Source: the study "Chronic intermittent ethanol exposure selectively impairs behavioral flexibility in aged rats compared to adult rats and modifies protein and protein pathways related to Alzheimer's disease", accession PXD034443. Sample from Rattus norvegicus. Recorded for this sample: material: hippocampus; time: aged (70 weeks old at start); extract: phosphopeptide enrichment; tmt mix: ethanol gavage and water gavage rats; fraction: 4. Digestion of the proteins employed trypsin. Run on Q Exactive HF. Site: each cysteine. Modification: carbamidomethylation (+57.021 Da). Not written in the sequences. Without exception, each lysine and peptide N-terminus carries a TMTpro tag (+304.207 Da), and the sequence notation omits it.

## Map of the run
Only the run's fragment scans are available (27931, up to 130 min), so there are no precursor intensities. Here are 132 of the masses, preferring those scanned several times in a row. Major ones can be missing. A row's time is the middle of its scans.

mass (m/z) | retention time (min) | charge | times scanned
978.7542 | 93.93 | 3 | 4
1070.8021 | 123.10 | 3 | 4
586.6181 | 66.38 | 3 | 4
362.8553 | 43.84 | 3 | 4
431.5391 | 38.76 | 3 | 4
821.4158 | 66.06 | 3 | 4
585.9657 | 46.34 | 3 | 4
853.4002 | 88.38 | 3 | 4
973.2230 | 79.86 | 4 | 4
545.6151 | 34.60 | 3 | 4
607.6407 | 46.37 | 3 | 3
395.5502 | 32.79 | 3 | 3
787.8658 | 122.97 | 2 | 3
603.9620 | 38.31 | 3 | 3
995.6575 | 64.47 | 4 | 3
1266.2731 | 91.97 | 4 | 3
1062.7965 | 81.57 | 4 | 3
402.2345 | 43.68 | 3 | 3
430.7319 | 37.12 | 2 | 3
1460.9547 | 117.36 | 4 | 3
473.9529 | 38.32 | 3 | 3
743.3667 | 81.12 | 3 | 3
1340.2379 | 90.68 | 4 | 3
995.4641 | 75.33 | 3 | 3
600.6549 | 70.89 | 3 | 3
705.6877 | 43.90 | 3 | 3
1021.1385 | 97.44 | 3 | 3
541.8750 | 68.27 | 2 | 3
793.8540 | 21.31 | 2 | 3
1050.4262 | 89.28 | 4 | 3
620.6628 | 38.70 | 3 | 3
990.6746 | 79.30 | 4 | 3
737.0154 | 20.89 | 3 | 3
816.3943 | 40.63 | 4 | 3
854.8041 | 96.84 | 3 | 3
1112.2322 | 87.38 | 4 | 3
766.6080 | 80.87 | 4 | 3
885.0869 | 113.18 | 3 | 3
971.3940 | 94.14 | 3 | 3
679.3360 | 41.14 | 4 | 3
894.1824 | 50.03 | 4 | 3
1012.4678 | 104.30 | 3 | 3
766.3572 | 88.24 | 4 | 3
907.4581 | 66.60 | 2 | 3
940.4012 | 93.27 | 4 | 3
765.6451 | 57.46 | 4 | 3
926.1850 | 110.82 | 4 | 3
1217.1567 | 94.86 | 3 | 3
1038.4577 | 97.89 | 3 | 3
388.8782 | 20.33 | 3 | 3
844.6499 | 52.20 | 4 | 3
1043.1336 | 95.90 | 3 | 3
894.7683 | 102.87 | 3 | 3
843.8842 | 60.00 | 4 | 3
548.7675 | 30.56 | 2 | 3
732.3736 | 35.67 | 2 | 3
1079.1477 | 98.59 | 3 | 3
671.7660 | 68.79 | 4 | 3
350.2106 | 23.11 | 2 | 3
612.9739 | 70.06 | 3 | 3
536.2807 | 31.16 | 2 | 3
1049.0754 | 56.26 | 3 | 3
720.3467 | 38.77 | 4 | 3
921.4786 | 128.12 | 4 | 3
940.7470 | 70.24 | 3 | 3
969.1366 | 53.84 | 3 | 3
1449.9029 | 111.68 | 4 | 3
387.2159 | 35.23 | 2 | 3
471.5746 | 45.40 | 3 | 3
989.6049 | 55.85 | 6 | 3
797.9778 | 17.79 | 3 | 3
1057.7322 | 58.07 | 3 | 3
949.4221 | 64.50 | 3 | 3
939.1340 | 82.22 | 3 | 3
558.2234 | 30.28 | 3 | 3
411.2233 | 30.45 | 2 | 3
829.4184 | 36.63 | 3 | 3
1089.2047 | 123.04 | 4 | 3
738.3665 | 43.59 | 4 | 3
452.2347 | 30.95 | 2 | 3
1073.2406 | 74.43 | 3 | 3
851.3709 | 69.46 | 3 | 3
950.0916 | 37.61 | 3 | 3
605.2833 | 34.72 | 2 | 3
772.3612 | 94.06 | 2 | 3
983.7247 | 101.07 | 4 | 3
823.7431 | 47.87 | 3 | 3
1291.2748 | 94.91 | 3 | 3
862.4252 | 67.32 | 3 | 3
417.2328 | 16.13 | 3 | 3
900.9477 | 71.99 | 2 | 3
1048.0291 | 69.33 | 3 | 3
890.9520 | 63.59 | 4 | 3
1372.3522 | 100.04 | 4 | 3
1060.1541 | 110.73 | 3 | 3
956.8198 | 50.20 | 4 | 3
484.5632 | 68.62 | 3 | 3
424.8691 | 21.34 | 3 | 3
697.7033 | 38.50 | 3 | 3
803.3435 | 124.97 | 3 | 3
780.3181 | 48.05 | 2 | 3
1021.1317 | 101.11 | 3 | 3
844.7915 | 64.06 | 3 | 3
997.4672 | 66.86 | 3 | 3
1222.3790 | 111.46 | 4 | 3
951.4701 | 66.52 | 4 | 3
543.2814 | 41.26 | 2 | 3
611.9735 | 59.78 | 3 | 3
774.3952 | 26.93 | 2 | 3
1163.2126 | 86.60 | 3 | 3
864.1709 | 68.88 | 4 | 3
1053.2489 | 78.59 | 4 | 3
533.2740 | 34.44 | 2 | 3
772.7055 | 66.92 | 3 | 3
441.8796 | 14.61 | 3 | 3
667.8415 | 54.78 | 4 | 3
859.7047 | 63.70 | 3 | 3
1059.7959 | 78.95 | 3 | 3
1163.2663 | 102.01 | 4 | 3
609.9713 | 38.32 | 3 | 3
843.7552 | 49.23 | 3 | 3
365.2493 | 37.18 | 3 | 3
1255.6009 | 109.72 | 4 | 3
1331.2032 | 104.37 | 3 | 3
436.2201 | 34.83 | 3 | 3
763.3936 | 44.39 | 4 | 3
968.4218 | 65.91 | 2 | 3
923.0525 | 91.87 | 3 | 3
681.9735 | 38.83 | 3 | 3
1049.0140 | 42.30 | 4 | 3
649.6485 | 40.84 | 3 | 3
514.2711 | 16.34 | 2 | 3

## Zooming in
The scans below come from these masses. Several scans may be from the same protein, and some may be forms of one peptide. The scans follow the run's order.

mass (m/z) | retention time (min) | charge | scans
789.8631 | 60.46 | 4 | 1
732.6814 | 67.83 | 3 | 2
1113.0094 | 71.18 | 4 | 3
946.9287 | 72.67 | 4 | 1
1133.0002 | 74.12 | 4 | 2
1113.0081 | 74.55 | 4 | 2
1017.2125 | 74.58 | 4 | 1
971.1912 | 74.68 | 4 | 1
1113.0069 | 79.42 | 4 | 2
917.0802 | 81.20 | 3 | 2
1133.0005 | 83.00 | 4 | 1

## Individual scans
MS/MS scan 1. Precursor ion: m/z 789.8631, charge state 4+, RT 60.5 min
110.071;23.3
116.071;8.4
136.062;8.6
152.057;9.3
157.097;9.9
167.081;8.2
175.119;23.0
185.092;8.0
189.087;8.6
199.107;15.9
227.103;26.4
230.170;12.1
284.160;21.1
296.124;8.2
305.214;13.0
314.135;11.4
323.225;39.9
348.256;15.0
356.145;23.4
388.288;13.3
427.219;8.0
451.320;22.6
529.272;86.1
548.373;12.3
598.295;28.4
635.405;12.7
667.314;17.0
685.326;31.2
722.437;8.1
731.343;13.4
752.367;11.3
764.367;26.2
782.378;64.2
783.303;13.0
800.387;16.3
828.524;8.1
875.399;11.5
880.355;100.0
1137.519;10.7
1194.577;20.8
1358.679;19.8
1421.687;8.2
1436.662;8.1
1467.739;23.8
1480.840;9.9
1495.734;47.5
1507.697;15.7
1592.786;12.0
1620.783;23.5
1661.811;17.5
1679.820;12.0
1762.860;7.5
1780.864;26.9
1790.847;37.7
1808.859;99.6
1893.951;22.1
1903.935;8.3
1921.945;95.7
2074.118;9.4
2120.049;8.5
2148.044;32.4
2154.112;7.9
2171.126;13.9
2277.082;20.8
Sequence: STLAQSYTSDHPSELPEEPSS(ph)PQER
Match probability: 0.98
Other candidates: none found
Assigned peaks: immonium H = 110.071 | int PS-CO = 157.097 | int PS-H2O = 167.081 | y1 = 175.119 | int PS = 185.092 | int TS = 189.087 | int PE-CO = 199.107 | int PE = 227.103 | int PSE-H2O = 296.124 | cleaved tag = 305.214 | int PSE = 314.135 | int PEE = 356.145 | int PSEL = 427.219 | y4 = 529.272 | y5-H3PO4 = 598.295 | y6-H3PO4 = 685.326 | y7-H3PO4 = 782.378 | y6 = 783.303 | y7 = 880.355 | y10-H3PO4 = 1137.519 | b10 = 1358.679 | a11 = 1467.739 | b11 = 1495.734 | b12 = 1592.786 | b13-H2O = 1661.811 | b13 = 1679.820 | a14 = 1780.864 | b14-H2O = 1790.847 | b14 = 1808.859 | a15 = 1893.951 | b15-H2O = 1903.935 | b15 = 1921.945 | a17 = 2120.049 | b17 = 2148.044 | b18 = 2277.082

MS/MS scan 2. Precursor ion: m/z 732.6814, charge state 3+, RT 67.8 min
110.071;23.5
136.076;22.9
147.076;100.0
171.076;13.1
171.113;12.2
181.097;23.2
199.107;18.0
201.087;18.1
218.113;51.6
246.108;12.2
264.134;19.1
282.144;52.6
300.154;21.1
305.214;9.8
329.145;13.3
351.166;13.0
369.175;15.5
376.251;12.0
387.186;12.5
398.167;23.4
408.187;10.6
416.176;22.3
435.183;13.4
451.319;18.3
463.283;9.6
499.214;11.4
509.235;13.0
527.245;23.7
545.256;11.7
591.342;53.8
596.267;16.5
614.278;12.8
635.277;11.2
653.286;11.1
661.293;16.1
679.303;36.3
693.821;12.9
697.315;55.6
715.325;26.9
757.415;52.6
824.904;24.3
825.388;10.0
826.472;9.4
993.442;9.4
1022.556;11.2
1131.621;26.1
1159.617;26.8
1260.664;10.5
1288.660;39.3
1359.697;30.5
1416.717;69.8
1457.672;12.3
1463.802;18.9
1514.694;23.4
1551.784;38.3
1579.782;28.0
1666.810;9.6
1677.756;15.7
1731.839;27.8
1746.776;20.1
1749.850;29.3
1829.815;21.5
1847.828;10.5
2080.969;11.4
Sequence: ASQPS(ph)PPAHEAGYSTLAQ
Match probability: 0.99
Other candidates: none found
Assigned peaks: immonium H = 110.071 | immonium Y = 136.076 | y1 = 147.076 | y2-NH3 = 201.087 | y2 = 218.113 | cleaved tag = 305.214 | b1 = 376.251 | b2 = 463.283 | b3 = 591.342 | b10^2 = 693.821 | b5-H3PO4 = 757.415 | b8-H3PO4 = 1022.556 | b9-H3PO4 = 1159.617 | b10-H3PO4 = 1288.660 | b11-H3PO4 = 1359.697 | b12-H3PO4 = 1416.717 | b11 = 1457.672 | b12 = 1514.694 | b13-H3PO4 = 1579.782 | b14-H3PO4 = 1666.810 | b13 = 1677.756 | b14-H2O = 1746.776 | b15-H2O = 1847.828

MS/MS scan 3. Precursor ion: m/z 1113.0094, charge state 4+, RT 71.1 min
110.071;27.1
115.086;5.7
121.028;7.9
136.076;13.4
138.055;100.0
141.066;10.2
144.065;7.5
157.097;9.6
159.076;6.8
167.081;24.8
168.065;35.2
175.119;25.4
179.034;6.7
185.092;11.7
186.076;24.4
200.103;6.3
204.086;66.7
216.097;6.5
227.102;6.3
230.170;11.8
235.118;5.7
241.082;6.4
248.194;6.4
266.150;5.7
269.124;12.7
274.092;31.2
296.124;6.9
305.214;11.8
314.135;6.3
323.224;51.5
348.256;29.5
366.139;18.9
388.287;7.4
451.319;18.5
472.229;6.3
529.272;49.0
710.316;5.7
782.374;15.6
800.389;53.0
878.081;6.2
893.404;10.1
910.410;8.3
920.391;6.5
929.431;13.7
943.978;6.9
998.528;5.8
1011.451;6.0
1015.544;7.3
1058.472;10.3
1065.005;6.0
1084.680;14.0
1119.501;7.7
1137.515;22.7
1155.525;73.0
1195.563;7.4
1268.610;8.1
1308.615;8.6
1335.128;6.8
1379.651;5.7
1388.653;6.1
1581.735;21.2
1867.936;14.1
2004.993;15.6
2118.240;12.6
Sequence: ASQPS(ph)PPAHEAGYSTLAQSYTSDHPSELPEEPSSPQER
Match probability: 0.80
Other candidates: AS(ph)QPSPPAHEAGYSTLAQSYTSDHPSELPEEPSSPQER (confidence 0.05); anything else (confidence 0.15)
Assigned peaks (top candidate): immonium H = 110.071 | immonium Y = 136.076 | y1 = 175.119 | int PPA = 266.150 | int PSE-H2O = 296.124 | cleaved tag = 305.214 | int PSE = 314.135 | a1 = 348.256 | y4 = 529.272 | y7-H2O = 782.374 | y7 = 800.389 | y8 = 929.431 | y18^2 = 1011.451 | y9 = 1058.472 | y10-H2O = 1137.515 | y10 = 1155.525 | y11 = 1268.610 | y12-H2O = 1379.651 | y14 = 1581.735

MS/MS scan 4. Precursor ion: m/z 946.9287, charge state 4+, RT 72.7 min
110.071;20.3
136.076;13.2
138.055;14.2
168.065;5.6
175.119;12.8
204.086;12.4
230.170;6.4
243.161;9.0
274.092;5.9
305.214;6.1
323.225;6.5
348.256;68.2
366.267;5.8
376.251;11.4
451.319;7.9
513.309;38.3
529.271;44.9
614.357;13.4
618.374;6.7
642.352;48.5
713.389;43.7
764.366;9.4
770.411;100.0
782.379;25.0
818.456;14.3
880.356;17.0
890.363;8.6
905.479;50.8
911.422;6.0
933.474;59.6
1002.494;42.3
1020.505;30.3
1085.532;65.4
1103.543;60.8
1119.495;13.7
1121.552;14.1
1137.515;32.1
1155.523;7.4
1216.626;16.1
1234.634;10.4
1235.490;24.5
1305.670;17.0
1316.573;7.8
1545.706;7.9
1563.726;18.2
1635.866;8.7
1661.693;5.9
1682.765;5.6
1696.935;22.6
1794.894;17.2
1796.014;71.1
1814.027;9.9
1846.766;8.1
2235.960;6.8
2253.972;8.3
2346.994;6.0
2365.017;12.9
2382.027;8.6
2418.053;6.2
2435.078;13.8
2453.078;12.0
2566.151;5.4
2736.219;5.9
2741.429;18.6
Relative to scan 1, the neutral mass is about 628.26 Da heavier. The peaks in common include scan 1's y1, y4 and y7.
Sequence: AHEAGYSTLAQSYTSDHPSELPEEPSS(ph)PQER
Match probability: 0.85
Other candidates: AHEAGYSTLAQSYTSDHPSELPEEPS(ph)SPQER (confidence 0.15)
Assigned peaks (top candidate): immonium H = 110.071 | immonium Y = 136.076 | y1 = 175.119 | cleaved tag = 305.214 | a1 = 348.256 | b1 = 376.251 | b2 = 513.309 | y4 = 529.271 | a3 = 614.357 | b3 = 642.352 | b4 = 713.389 | b5 = 770.411 | y7-H3PO4 = 782.379 | y7 = 880.356 | a6 = 905.479 | y8-H3PO4 = 911.422 | b6 = 933.474 | b7-H2O = 1002.494 | b7 = 1020.505 | b8-H2O = 1103.543 | b8 = 1121.552 | y10-H3PO4 = 1137.515 | b9-H2O = 1216.626 | b9 = 1234.634 | y10 = 1235.490 | b10 = 1305.670 | y14-H3PO4 = 1563.726 | y14 = 1661.693 | y20-H3PO4 = 2253.972 | y21-H3PO4 = 2382.027 | y22-H3PO4 = 2453.078 | y23-H3PO4 = 2566.151

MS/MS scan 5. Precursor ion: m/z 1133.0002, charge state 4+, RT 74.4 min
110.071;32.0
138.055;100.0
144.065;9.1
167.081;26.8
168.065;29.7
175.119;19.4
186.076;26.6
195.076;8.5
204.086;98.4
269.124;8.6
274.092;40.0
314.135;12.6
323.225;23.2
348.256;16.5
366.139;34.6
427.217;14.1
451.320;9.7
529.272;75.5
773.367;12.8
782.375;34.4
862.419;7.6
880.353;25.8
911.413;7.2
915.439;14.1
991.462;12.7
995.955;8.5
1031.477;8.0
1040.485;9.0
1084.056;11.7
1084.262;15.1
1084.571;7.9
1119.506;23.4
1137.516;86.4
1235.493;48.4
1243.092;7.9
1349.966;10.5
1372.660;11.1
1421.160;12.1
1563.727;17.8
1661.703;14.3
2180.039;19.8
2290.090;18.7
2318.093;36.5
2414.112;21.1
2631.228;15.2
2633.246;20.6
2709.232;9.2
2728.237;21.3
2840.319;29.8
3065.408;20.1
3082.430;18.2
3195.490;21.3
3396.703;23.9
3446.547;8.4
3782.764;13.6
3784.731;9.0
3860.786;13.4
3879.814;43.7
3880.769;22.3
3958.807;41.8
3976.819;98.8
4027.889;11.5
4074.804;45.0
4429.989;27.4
Sequence: ASQPS(ph)PPAHEAGYSTLAQSYTSDHPSELPEEPSS(ph)PQER
Match probability: 0.45
Other candidates: ASQPS(ph)PPAHEAGYSTLAQSYTSDHPSELPEEPS(ph)SPQER (confidence 0.10); anything else (confidence 0.45)
Assigned peaks (top candidate): immonium H = 110.071 | y1 = 175.119 | int PSE = 314.135 | a1 = 348.256 | int PSEL = 427.217 | y4 = 529.272 | y7-H3PO4 = 782.375 | y7 = 880.353 | y8-H3PO4 = 911.413 | b7-H2O = 1031.477 | y10-H3PO4 = 1137.516 | y10 = 1235.493 | y14-H3PO4 = 1563.727 | y14 = 1661.703 | b23-H3PO4 = 2633.246

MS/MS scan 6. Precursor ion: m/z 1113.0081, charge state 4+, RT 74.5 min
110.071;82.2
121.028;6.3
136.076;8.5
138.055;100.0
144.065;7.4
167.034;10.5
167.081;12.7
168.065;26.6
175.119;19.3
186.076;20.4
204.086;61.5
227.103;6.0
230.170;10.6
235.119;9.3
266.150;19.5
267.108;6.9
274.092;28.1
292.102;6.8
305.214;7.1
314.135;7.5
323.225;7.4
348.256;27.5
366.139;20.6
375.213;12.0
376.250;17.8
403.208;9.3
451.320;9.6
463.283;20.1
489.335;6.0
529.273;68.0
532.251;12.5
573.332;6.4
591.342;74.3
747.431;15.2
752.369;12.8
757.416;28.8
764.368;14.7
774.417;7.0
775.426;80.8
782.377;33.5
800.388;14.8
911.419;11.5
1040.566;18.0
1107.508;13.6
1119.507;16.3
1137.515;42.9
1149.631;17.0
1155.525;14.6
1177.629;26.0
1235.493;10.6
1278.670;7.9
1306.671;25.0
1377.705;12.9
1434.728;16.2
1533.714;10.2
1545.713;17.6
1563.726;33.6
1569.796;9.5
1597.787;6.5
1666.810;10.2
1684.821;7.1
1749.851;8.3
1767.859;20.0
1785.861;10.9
Relative to scan 4, this peptide measures about 664.32 Da heavier. Recurring here: that scan's b1, y1, y4 and y10. Shifted by that mass: scan 4's b2 to 1177.629 (b9 here), b3 to 1306.671 (b10 here), b4 to 1377.705 (b11 here), b5 to 1434.728 (b12 here), b6 to 1597.787 (b13 here).
Sequence: ASQPSPPAHEAGYSTLAQSYTSDHPSELPEEPSS(ph)PQER
Match probability: 0.60
Other candidates: ASQPSPPAHEAGYSTLAQSYTSDHPSELPEEPS(ph)SPQER (confidence 0.25)
Assigned peaks (top candidate): immonium H = 110.071 | immonium Y = 136.076 | y1 = 175.119 | int PE = 227.103 | int HP = 235.119 | int PPA = 266.150 | int HE = 267.108 | cleaved tag = 305.214 | int PSE = 314.135 | a1 = 348.256 | b1 = 376.250 | int PPAH = 403.208 | b2 = 463.283 | y4 = 529.273 | int PPAHE = 532.251 | b3-H2O = 573.332 | b3 = 591.342 | a5 = 747.431 | b5-H2O = 757.416 | b5 = 775.426 | y7-H3PO4 = 782.377 | y8-H3PO4 = 911.419 | b8 = 1040.566 | y10-H3PO4 = 1137.515 | a9 = 1149.631 | b9 = 1177.629 | y10 = 1235.493 | a10 = 1278.670 | b10 = 1306.671 | b11 = 1377.705 | b12 = 1434.728 | y14-H3PO4 = 1563.726 | a13 = 1569.796 | b13 = 1597.787 | b14-H2O = 1666.810 | b14 = 1684.821 | b15-H2O = 1767.859 | b15 = 1785.861

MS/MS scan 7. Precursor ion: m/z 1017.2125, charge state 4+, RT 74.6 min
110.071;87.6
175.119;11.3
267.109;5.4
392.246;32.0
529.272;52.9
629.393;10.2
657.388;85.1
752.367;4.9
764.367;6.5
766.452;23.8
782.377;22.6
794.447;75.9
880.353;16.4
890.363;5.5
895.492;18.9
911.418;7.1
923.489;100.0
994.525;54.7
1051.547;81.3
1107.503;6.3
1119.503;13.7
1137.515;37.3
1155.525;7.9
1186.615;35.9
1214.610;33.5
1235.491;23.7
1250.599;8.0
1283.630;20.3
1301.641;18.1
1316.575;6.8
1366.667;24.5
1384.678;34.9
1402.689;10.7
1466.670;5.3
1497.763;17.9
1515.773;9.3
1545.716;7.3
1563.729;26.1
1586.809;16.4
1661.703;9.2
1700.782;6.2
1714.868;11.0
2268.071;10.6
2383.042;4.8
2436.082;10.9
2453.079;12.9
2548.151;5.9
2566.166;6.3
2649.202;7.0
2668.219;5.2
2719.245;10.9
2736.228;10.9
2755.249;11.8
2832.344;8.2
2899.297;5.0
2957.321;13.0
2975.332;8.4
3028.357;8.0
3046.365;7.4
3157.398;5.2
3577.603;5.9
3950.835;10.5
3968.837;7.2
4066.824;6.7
Against scan 4, the neutral mass is about 281.14 Da heavier. The peaks in common include that scan's y1, y4, y7, y10 and y14. Moved by the same mass: scan 4's b1 to 657.388 (b4 here), b2 to 794.447 (b5 here), b3 to 923.489 (b6 here), b4 to 994.525 (b7 here), b5 to 1051.547 (b8 here).
Sequence: SPPAHEAGYSTLAQSYTSDHPSELPEEPSS(ph)PQER
Match probability: 0.80
Other candidates: SPPAHEAGYSTLAQSYTSDHPSELPEEPS(ph)SPQER (confidence 0.15)
Assigned peaks (top candidate): immonium H = 110.071 | y1 = 175.119 | int HE = 267.109 | b1 = 392.246 | y4 = 529.272 | a4 = 629.393 | b4 = 657.388 | a5 = 766.452 | y7-H3PO4 = 782.377 | b5 = 794.447 | y7 = 880.353 | a6 = 895.492 | y8-H3PO4 = 911.418 | b6 = 923.489 | b7 = 994.525 | b8 = 1051.547 | y10-H3PO4 = 1137.515 | a9 = 1186.615 | b9 = 1214.610 | y10 = 1235.491 | y11-H3PO4 = 1250.599 | b10-H2O = 1283.630 | b10 = 1301.641 | b11-H2O = 1384.678 | b11 = 1402.689 | y13-H3PO4 = 1466.670 | b12-H2O = 1497.763 | b12 = 1515.773 | y14-H3PO4 = 1563.729 | b13 = 1586.809 | y14 = 1661.703 | y15-H3PO4 = 1700.782 | b14 = 1714.868 | b19 = 2268.071 | y22-H3PO4 = 2453.079 | y23-H3PO4 = 2566.166

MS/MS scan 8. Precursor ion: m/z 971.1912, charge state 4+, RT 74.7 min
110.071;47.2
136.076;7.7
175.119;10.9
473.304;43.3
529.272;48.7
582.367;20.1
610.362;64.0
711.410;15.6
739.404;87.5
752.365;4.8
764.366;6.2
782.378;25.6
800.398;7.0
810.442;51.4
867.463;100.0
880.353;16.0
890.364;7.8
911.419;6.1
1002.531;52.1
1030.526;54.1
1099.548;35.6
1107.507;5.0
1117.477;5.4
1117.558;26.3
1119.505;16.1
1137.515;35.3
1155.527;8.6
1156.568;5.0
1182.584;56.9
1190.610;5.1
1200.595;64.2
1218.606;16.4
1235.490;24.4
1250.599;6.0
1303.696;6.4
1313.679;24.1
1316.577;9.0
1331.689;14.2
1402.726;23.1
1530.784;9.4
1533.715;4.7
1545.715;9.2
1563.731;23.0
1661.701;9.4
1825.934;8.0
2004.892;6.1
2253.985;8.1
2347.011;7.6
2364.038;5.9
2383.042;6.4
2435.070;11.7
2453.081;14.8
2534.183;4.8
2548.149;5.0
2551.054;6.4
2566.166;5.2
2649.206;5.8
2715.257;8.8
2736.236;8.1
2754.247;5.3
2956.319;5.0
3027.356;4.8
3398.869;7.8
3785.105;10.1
Relative to scan 4, this peptide measures about 97.05 Da heavier. Recurring here: scan 4's y1, y4, y7, y10 and y14. Moved by the same mass: scan 4's b1 to 473.304 (b2 here), b2 to 610.362 (b3 here), b3 to 739.404 (b4 here), b4 to 810.442 (b5 here), b5 to 867.463 (b6 here).
Sequence: PAHEAGYSTLAQSYTSDHPSELPEEPSS(ph)PQER
Match probability: 0.85
Other candidates: PAHEAGYSTLAQSYTSDHPSELPEEPS(ph)SPQER (confidence 0.15)
Assigned peaks (top candidate): immonium H = 110.071 | immonium Y = 136.076 | y1 = 175.119 | b2 = 473.304 | y4 = 529.272 | a3 = 582.367 | b3 = 610.362 | a4 = 711.410 | b4 = 739.404 | y7-H3PO4 = 782.378 | b5 = 810.442 | b6 = 867.463 | y7 = 880.353 | y8-H3PO4 = 911.419 | a7 = 1002.531 | b7 = 1030.526 | b8-H2O = 1099.548 | b8 = 1117.558 | y10-H3PO4 = 1137.515 | a9 = 1190.610 | b9-H2O = 1200.595 | b9 = 1218.606 | y10 = 1235.490 | y11-H3PO4 = 1250.599 | a10 = 1303.696 | b10-H2O = 1313.679 | b10 = 1331.689 | b11 = 1402.726 | b12 = 1530.784 | y14-H3PO4 = 1563.731 | y14 = 1661.701 | y20-H3PO4 = 2253.985 | y22-H3PO4 = 2453.081 | b21 = 2534.183 | y22 = 2551.054 | y23-H3PO4 = 2566.166 | y25-H3PO4 = 2754.247

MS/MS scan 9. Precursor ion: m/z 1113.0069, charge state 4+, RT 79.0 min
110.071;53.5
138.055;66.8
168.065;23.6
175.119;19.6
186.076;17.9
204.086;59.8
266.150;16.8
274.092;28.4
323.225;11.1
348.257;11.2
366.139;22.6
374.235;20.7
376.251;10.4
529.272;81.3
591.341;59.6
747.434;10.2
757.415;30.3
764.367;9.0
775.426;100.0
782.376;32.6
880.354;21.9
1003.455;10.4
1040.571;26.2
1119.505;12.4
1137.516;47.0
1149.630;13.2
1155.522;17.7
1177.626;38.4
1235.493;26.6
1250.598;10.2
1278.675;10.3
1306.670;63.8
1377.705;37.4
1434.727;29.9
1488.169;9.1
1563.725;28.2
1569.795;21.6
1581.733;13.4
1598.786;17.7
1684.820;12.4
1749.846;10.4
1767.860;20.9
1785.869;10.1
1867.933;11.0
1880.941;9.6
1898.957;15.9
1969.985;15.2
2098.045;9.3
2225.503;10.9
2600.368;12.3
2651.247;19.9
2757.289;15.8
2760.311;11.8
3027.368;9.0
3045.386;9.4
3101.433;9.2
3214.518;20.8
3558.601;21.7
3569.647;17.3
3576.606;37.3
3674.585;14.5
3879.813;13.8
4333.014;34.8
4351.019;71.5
Compared with scan 8, this peptide measures about 567.26 Da heavier. The peaks in common include that scan's y1, y4, y7 and y10. Moved by the same mass: that scan's b2 to 1040.571 (b8 here), b3 to 1177.626 (b9 here), b4 to 1306.670 (b10 here), b5 to 1377.705 (b11 here), b6 to 1434.727 (b12 here).
Sequence: ASQPSPPAHEAGYSTLAQSYTSDHPSELPEEPSS(ph)PQER
Match probability: 0.80
Other candidates: ASQPSPPAHEAGYSTLAQSYTSDHPSELPEEPS(ph)SPQER (confidence 0.15)
Assigned peaks (top candidate): immonium H = 110.071 | y1 = 175.119 | int PPA = 266.150 | a1 = 348.257 | b1 = 376.251 | y4 = 529.272 | b3 = 591.341 | a5 = 747.434 | b5-H2O = 757.415 | b5 = 775.426 | y7-H3PO4 = 782.376 | y7 = 880.354 | b8 = 1040.571 | y10-H3PO4 = 1137.516 | a9 = 1149.630 | b9 = 1177.626 | y10 = 1235.493 | y11-H3PO4 = 1250.598 | a10 = 1278.675 | b10 = 1306.670 | b11 = 1377.705 | b12 = 1434.727 | y14-H3PO4 = 1563.725 | b14 = 1684.820 | b15-H2O = 1767.860 | b15 = 1785.869 | b16-H2O = 1880.941 | b16 = 1898.957 | b17 = 1969.985 | b18 = 2098.045 | b23 = 2651.247 | y28-H3PO4 = 3045.386 | b27 = 3101.433 | b28 = 3214.518 | b31 = 3569.647 | y33-H3PO4 = 3576.606 | y33 = 3674.585

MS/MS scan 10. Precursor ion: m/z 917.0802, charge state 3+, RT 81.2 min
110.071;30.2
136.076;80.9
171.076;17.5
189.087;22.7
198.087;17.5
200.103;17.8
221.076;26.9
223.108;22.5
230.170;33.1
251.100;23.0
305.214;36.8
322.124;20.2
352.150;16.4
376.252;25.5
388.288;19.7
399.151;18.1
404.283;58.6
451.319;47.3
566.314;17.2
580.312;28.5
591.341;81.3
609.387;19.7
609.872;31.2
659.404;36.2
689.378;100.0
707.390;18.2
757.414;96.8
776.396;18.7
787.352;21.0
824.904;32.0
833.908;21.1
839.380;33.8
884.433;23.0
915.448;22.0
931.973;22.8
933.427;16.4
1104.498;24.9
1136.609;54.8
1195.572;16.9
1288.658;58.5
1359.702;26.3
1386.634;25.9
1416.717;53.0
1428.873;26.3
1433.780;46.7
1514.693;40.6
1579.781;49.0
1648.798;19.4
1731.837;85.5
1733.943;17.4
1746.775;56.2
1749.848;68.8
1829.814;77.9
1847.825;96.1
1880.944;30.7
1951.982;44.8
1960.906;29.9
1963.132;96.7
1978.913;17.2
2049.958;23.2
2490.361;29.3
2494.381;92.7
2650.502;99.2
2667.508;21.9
Relative to scan 2, the neutral mass is about 553.20 Da heavier. The peaks in common include scan 2's b1, b3 and b12.
Sequence: ASQPS(ph)PPAHEAGYSTLAQSYTSD
Match probability: 0.99
Other candidates: none found
Assigned peaks: immonium H = 110.071 | immonium Y = 136.076 | int ST-H2O = 171.076 | int ST = 189.087 | int AQ = 200.103 | y2 = 221.076 | int YS-CO = 223.108 | int YS = 251.100 | cleaved tag = 305.214 | y3 = 322.124 | int YST = 352.150 | b1 = 376.252 | b9-H3PO4^2 = 580.312 | b3 = 591.341 | b5-H3PO4 = 757.414 | b14-H3PO4^2 = 833.908 | b13^2 = 839.380 | b15^2 = 933.427 | b10-H3PO4 = 1288.658 | b11-H3PO4 = 1359.702 | b10 = 1386.634 | b12-H3PO4 = 1416.717 | b12 = 1514.693 | b13-H3PO4 = 1579.781 | b14-H2O = 1746.775 | b15-H2O = 1847.825 | b16-H3PO4 = 1880.944 | b17-H3PO4 = 1951.982 | b16-H2O = 1960.906 | b16 = 1978.913 | b17 = 2049.958

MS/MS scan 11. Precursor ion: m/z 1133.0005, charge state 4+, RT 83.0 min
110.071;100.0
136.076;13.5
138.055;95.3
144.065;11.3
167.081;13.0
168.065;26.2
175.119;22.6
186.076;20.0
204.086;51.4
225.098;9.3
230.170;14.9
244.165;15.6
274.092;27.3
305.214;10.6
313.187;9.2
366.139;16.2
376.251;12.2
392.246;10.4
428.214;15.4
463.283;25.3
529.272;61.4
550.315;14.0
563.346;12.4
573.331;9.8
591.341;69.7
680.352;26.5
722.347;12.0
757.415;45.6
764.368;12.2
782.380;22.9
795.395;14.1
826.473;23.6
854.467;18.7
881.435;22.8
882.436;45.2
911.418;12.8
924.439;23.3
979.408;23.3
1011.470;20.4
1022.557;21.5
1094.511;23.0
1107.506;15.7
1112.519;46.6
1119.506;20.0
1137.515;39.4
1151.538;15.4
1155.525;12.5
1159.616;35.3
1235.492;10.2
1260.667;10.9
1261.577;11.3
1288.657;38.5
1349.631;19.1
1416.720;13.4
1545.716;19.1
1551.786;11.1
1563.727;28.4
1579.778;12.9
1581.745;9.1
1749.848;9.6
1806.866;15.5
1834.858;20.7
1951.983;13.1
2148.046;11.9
Relative to scan 8, the neutral mass is about 647.24 Da heavier. Shared peaks include scan 8's y1, y4 and y10.
Sequence: ASQPS(ph)PPAHEAGYSTLAQSYTSDHPSELPEEPSS(ph)PQER
Match probability: 0.60
Other candidates: ASQPS(ph)PPAHEAGYSTLAQSYTSDHPSELPEEPS(ph)SPQER (confidence 0.30)
Assigned peaks (top candidate): immonium H = 110.071 | immonium Y = 136.076 | y1 = 175.119 | cleaved tag = 305.214 | int LAQ = 313.187 | b1 = 376.251 | b2 = 463.283 | y4 = 529.272 | a3 = 563.346 | b3-H2O = 573.331 | b3 = 591.341 | b11-H3PO4^2 = 680.352 | b5-H3PO4 = 757.415 | y7-H3PO4 = 782.380 | b6-H3PO4 = 854.467 | y8-H3PO4 = 911.418 | b8-H3PO4 = 1022.557 | y10-H3PO4 = 1137.515 | b9-H3PO4 = 1159.616 | y10 = 1235.492 | b10-H3PO4 = 1288.657 | b12-H3PO4 = 1416.720 | y14-H3PO4 = 1563.727 | b13-H3PO4 = 1579.778 | b17-H3PO4 = 1951.983

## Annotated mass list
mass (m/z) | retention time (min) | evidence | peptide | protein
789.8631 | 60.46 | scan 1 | STLAQSYTSDHPSELPEEPSS(ph)PQER | Map2
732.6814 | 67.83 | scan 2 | ASQPS(ph)PPAHEAGYSTLAQ | Map2
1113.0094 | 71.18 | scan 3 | ASQPS(ph)PPAHEAGYSTLAQSYTSDHPSELPEEPSSPQER (site uncertain) | Map2
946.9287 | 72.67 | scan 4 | AHEAGYSTLAQSYTSDHPSELPEEPSS(ph)PQER (site uncertain) | Map2
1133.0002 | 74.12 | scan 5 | ASQPS(ph)PPAHEAGYSTLAQSYTSDHPSELPEEPSS(ph)PQER (only a guess) | Map2, if the peptide is right
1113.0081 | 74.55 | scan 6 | ASQPSPPAHEAGYSTLAQSYTSDHPSELPEEPSS(ph)PQER (site uncertain) | Map2
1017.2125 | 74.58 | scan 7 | SPPAHEAGYSTLAQSYTSDHPSELPEEPSS(ph)PQER (site uncertain) | Map2
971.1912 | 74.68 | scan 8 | PAHEAGYSTLAQSYTSDHPSELPEEPSS(ph)PQER (site uncertain) | Map2
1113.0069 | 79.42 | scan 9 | ASQPSPPAHEAGYSTLAQSYTSDHPSELPEEPSS(ph)PQER (site uncertain) | Map2
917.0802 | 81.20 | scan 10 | ASQPS(ph)PPAHEAGYSTLAQSYTSD | Map2
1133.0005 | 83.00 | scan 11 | ASQPS(ph)PPAHEAGYSTLAQSYTSDHPSELPEEPSS(ph)PQER (site uncertain) | Map2

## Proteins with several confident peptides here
- Scans 1, 2, 3, 4, 6, 7, 8, 9, 10 and 11: 7 peptides of Microtubule-associated protein 2 (Map2, P15146). These scans cover residues 624-661 of its 1861 residues. Scan 5 may belong here too.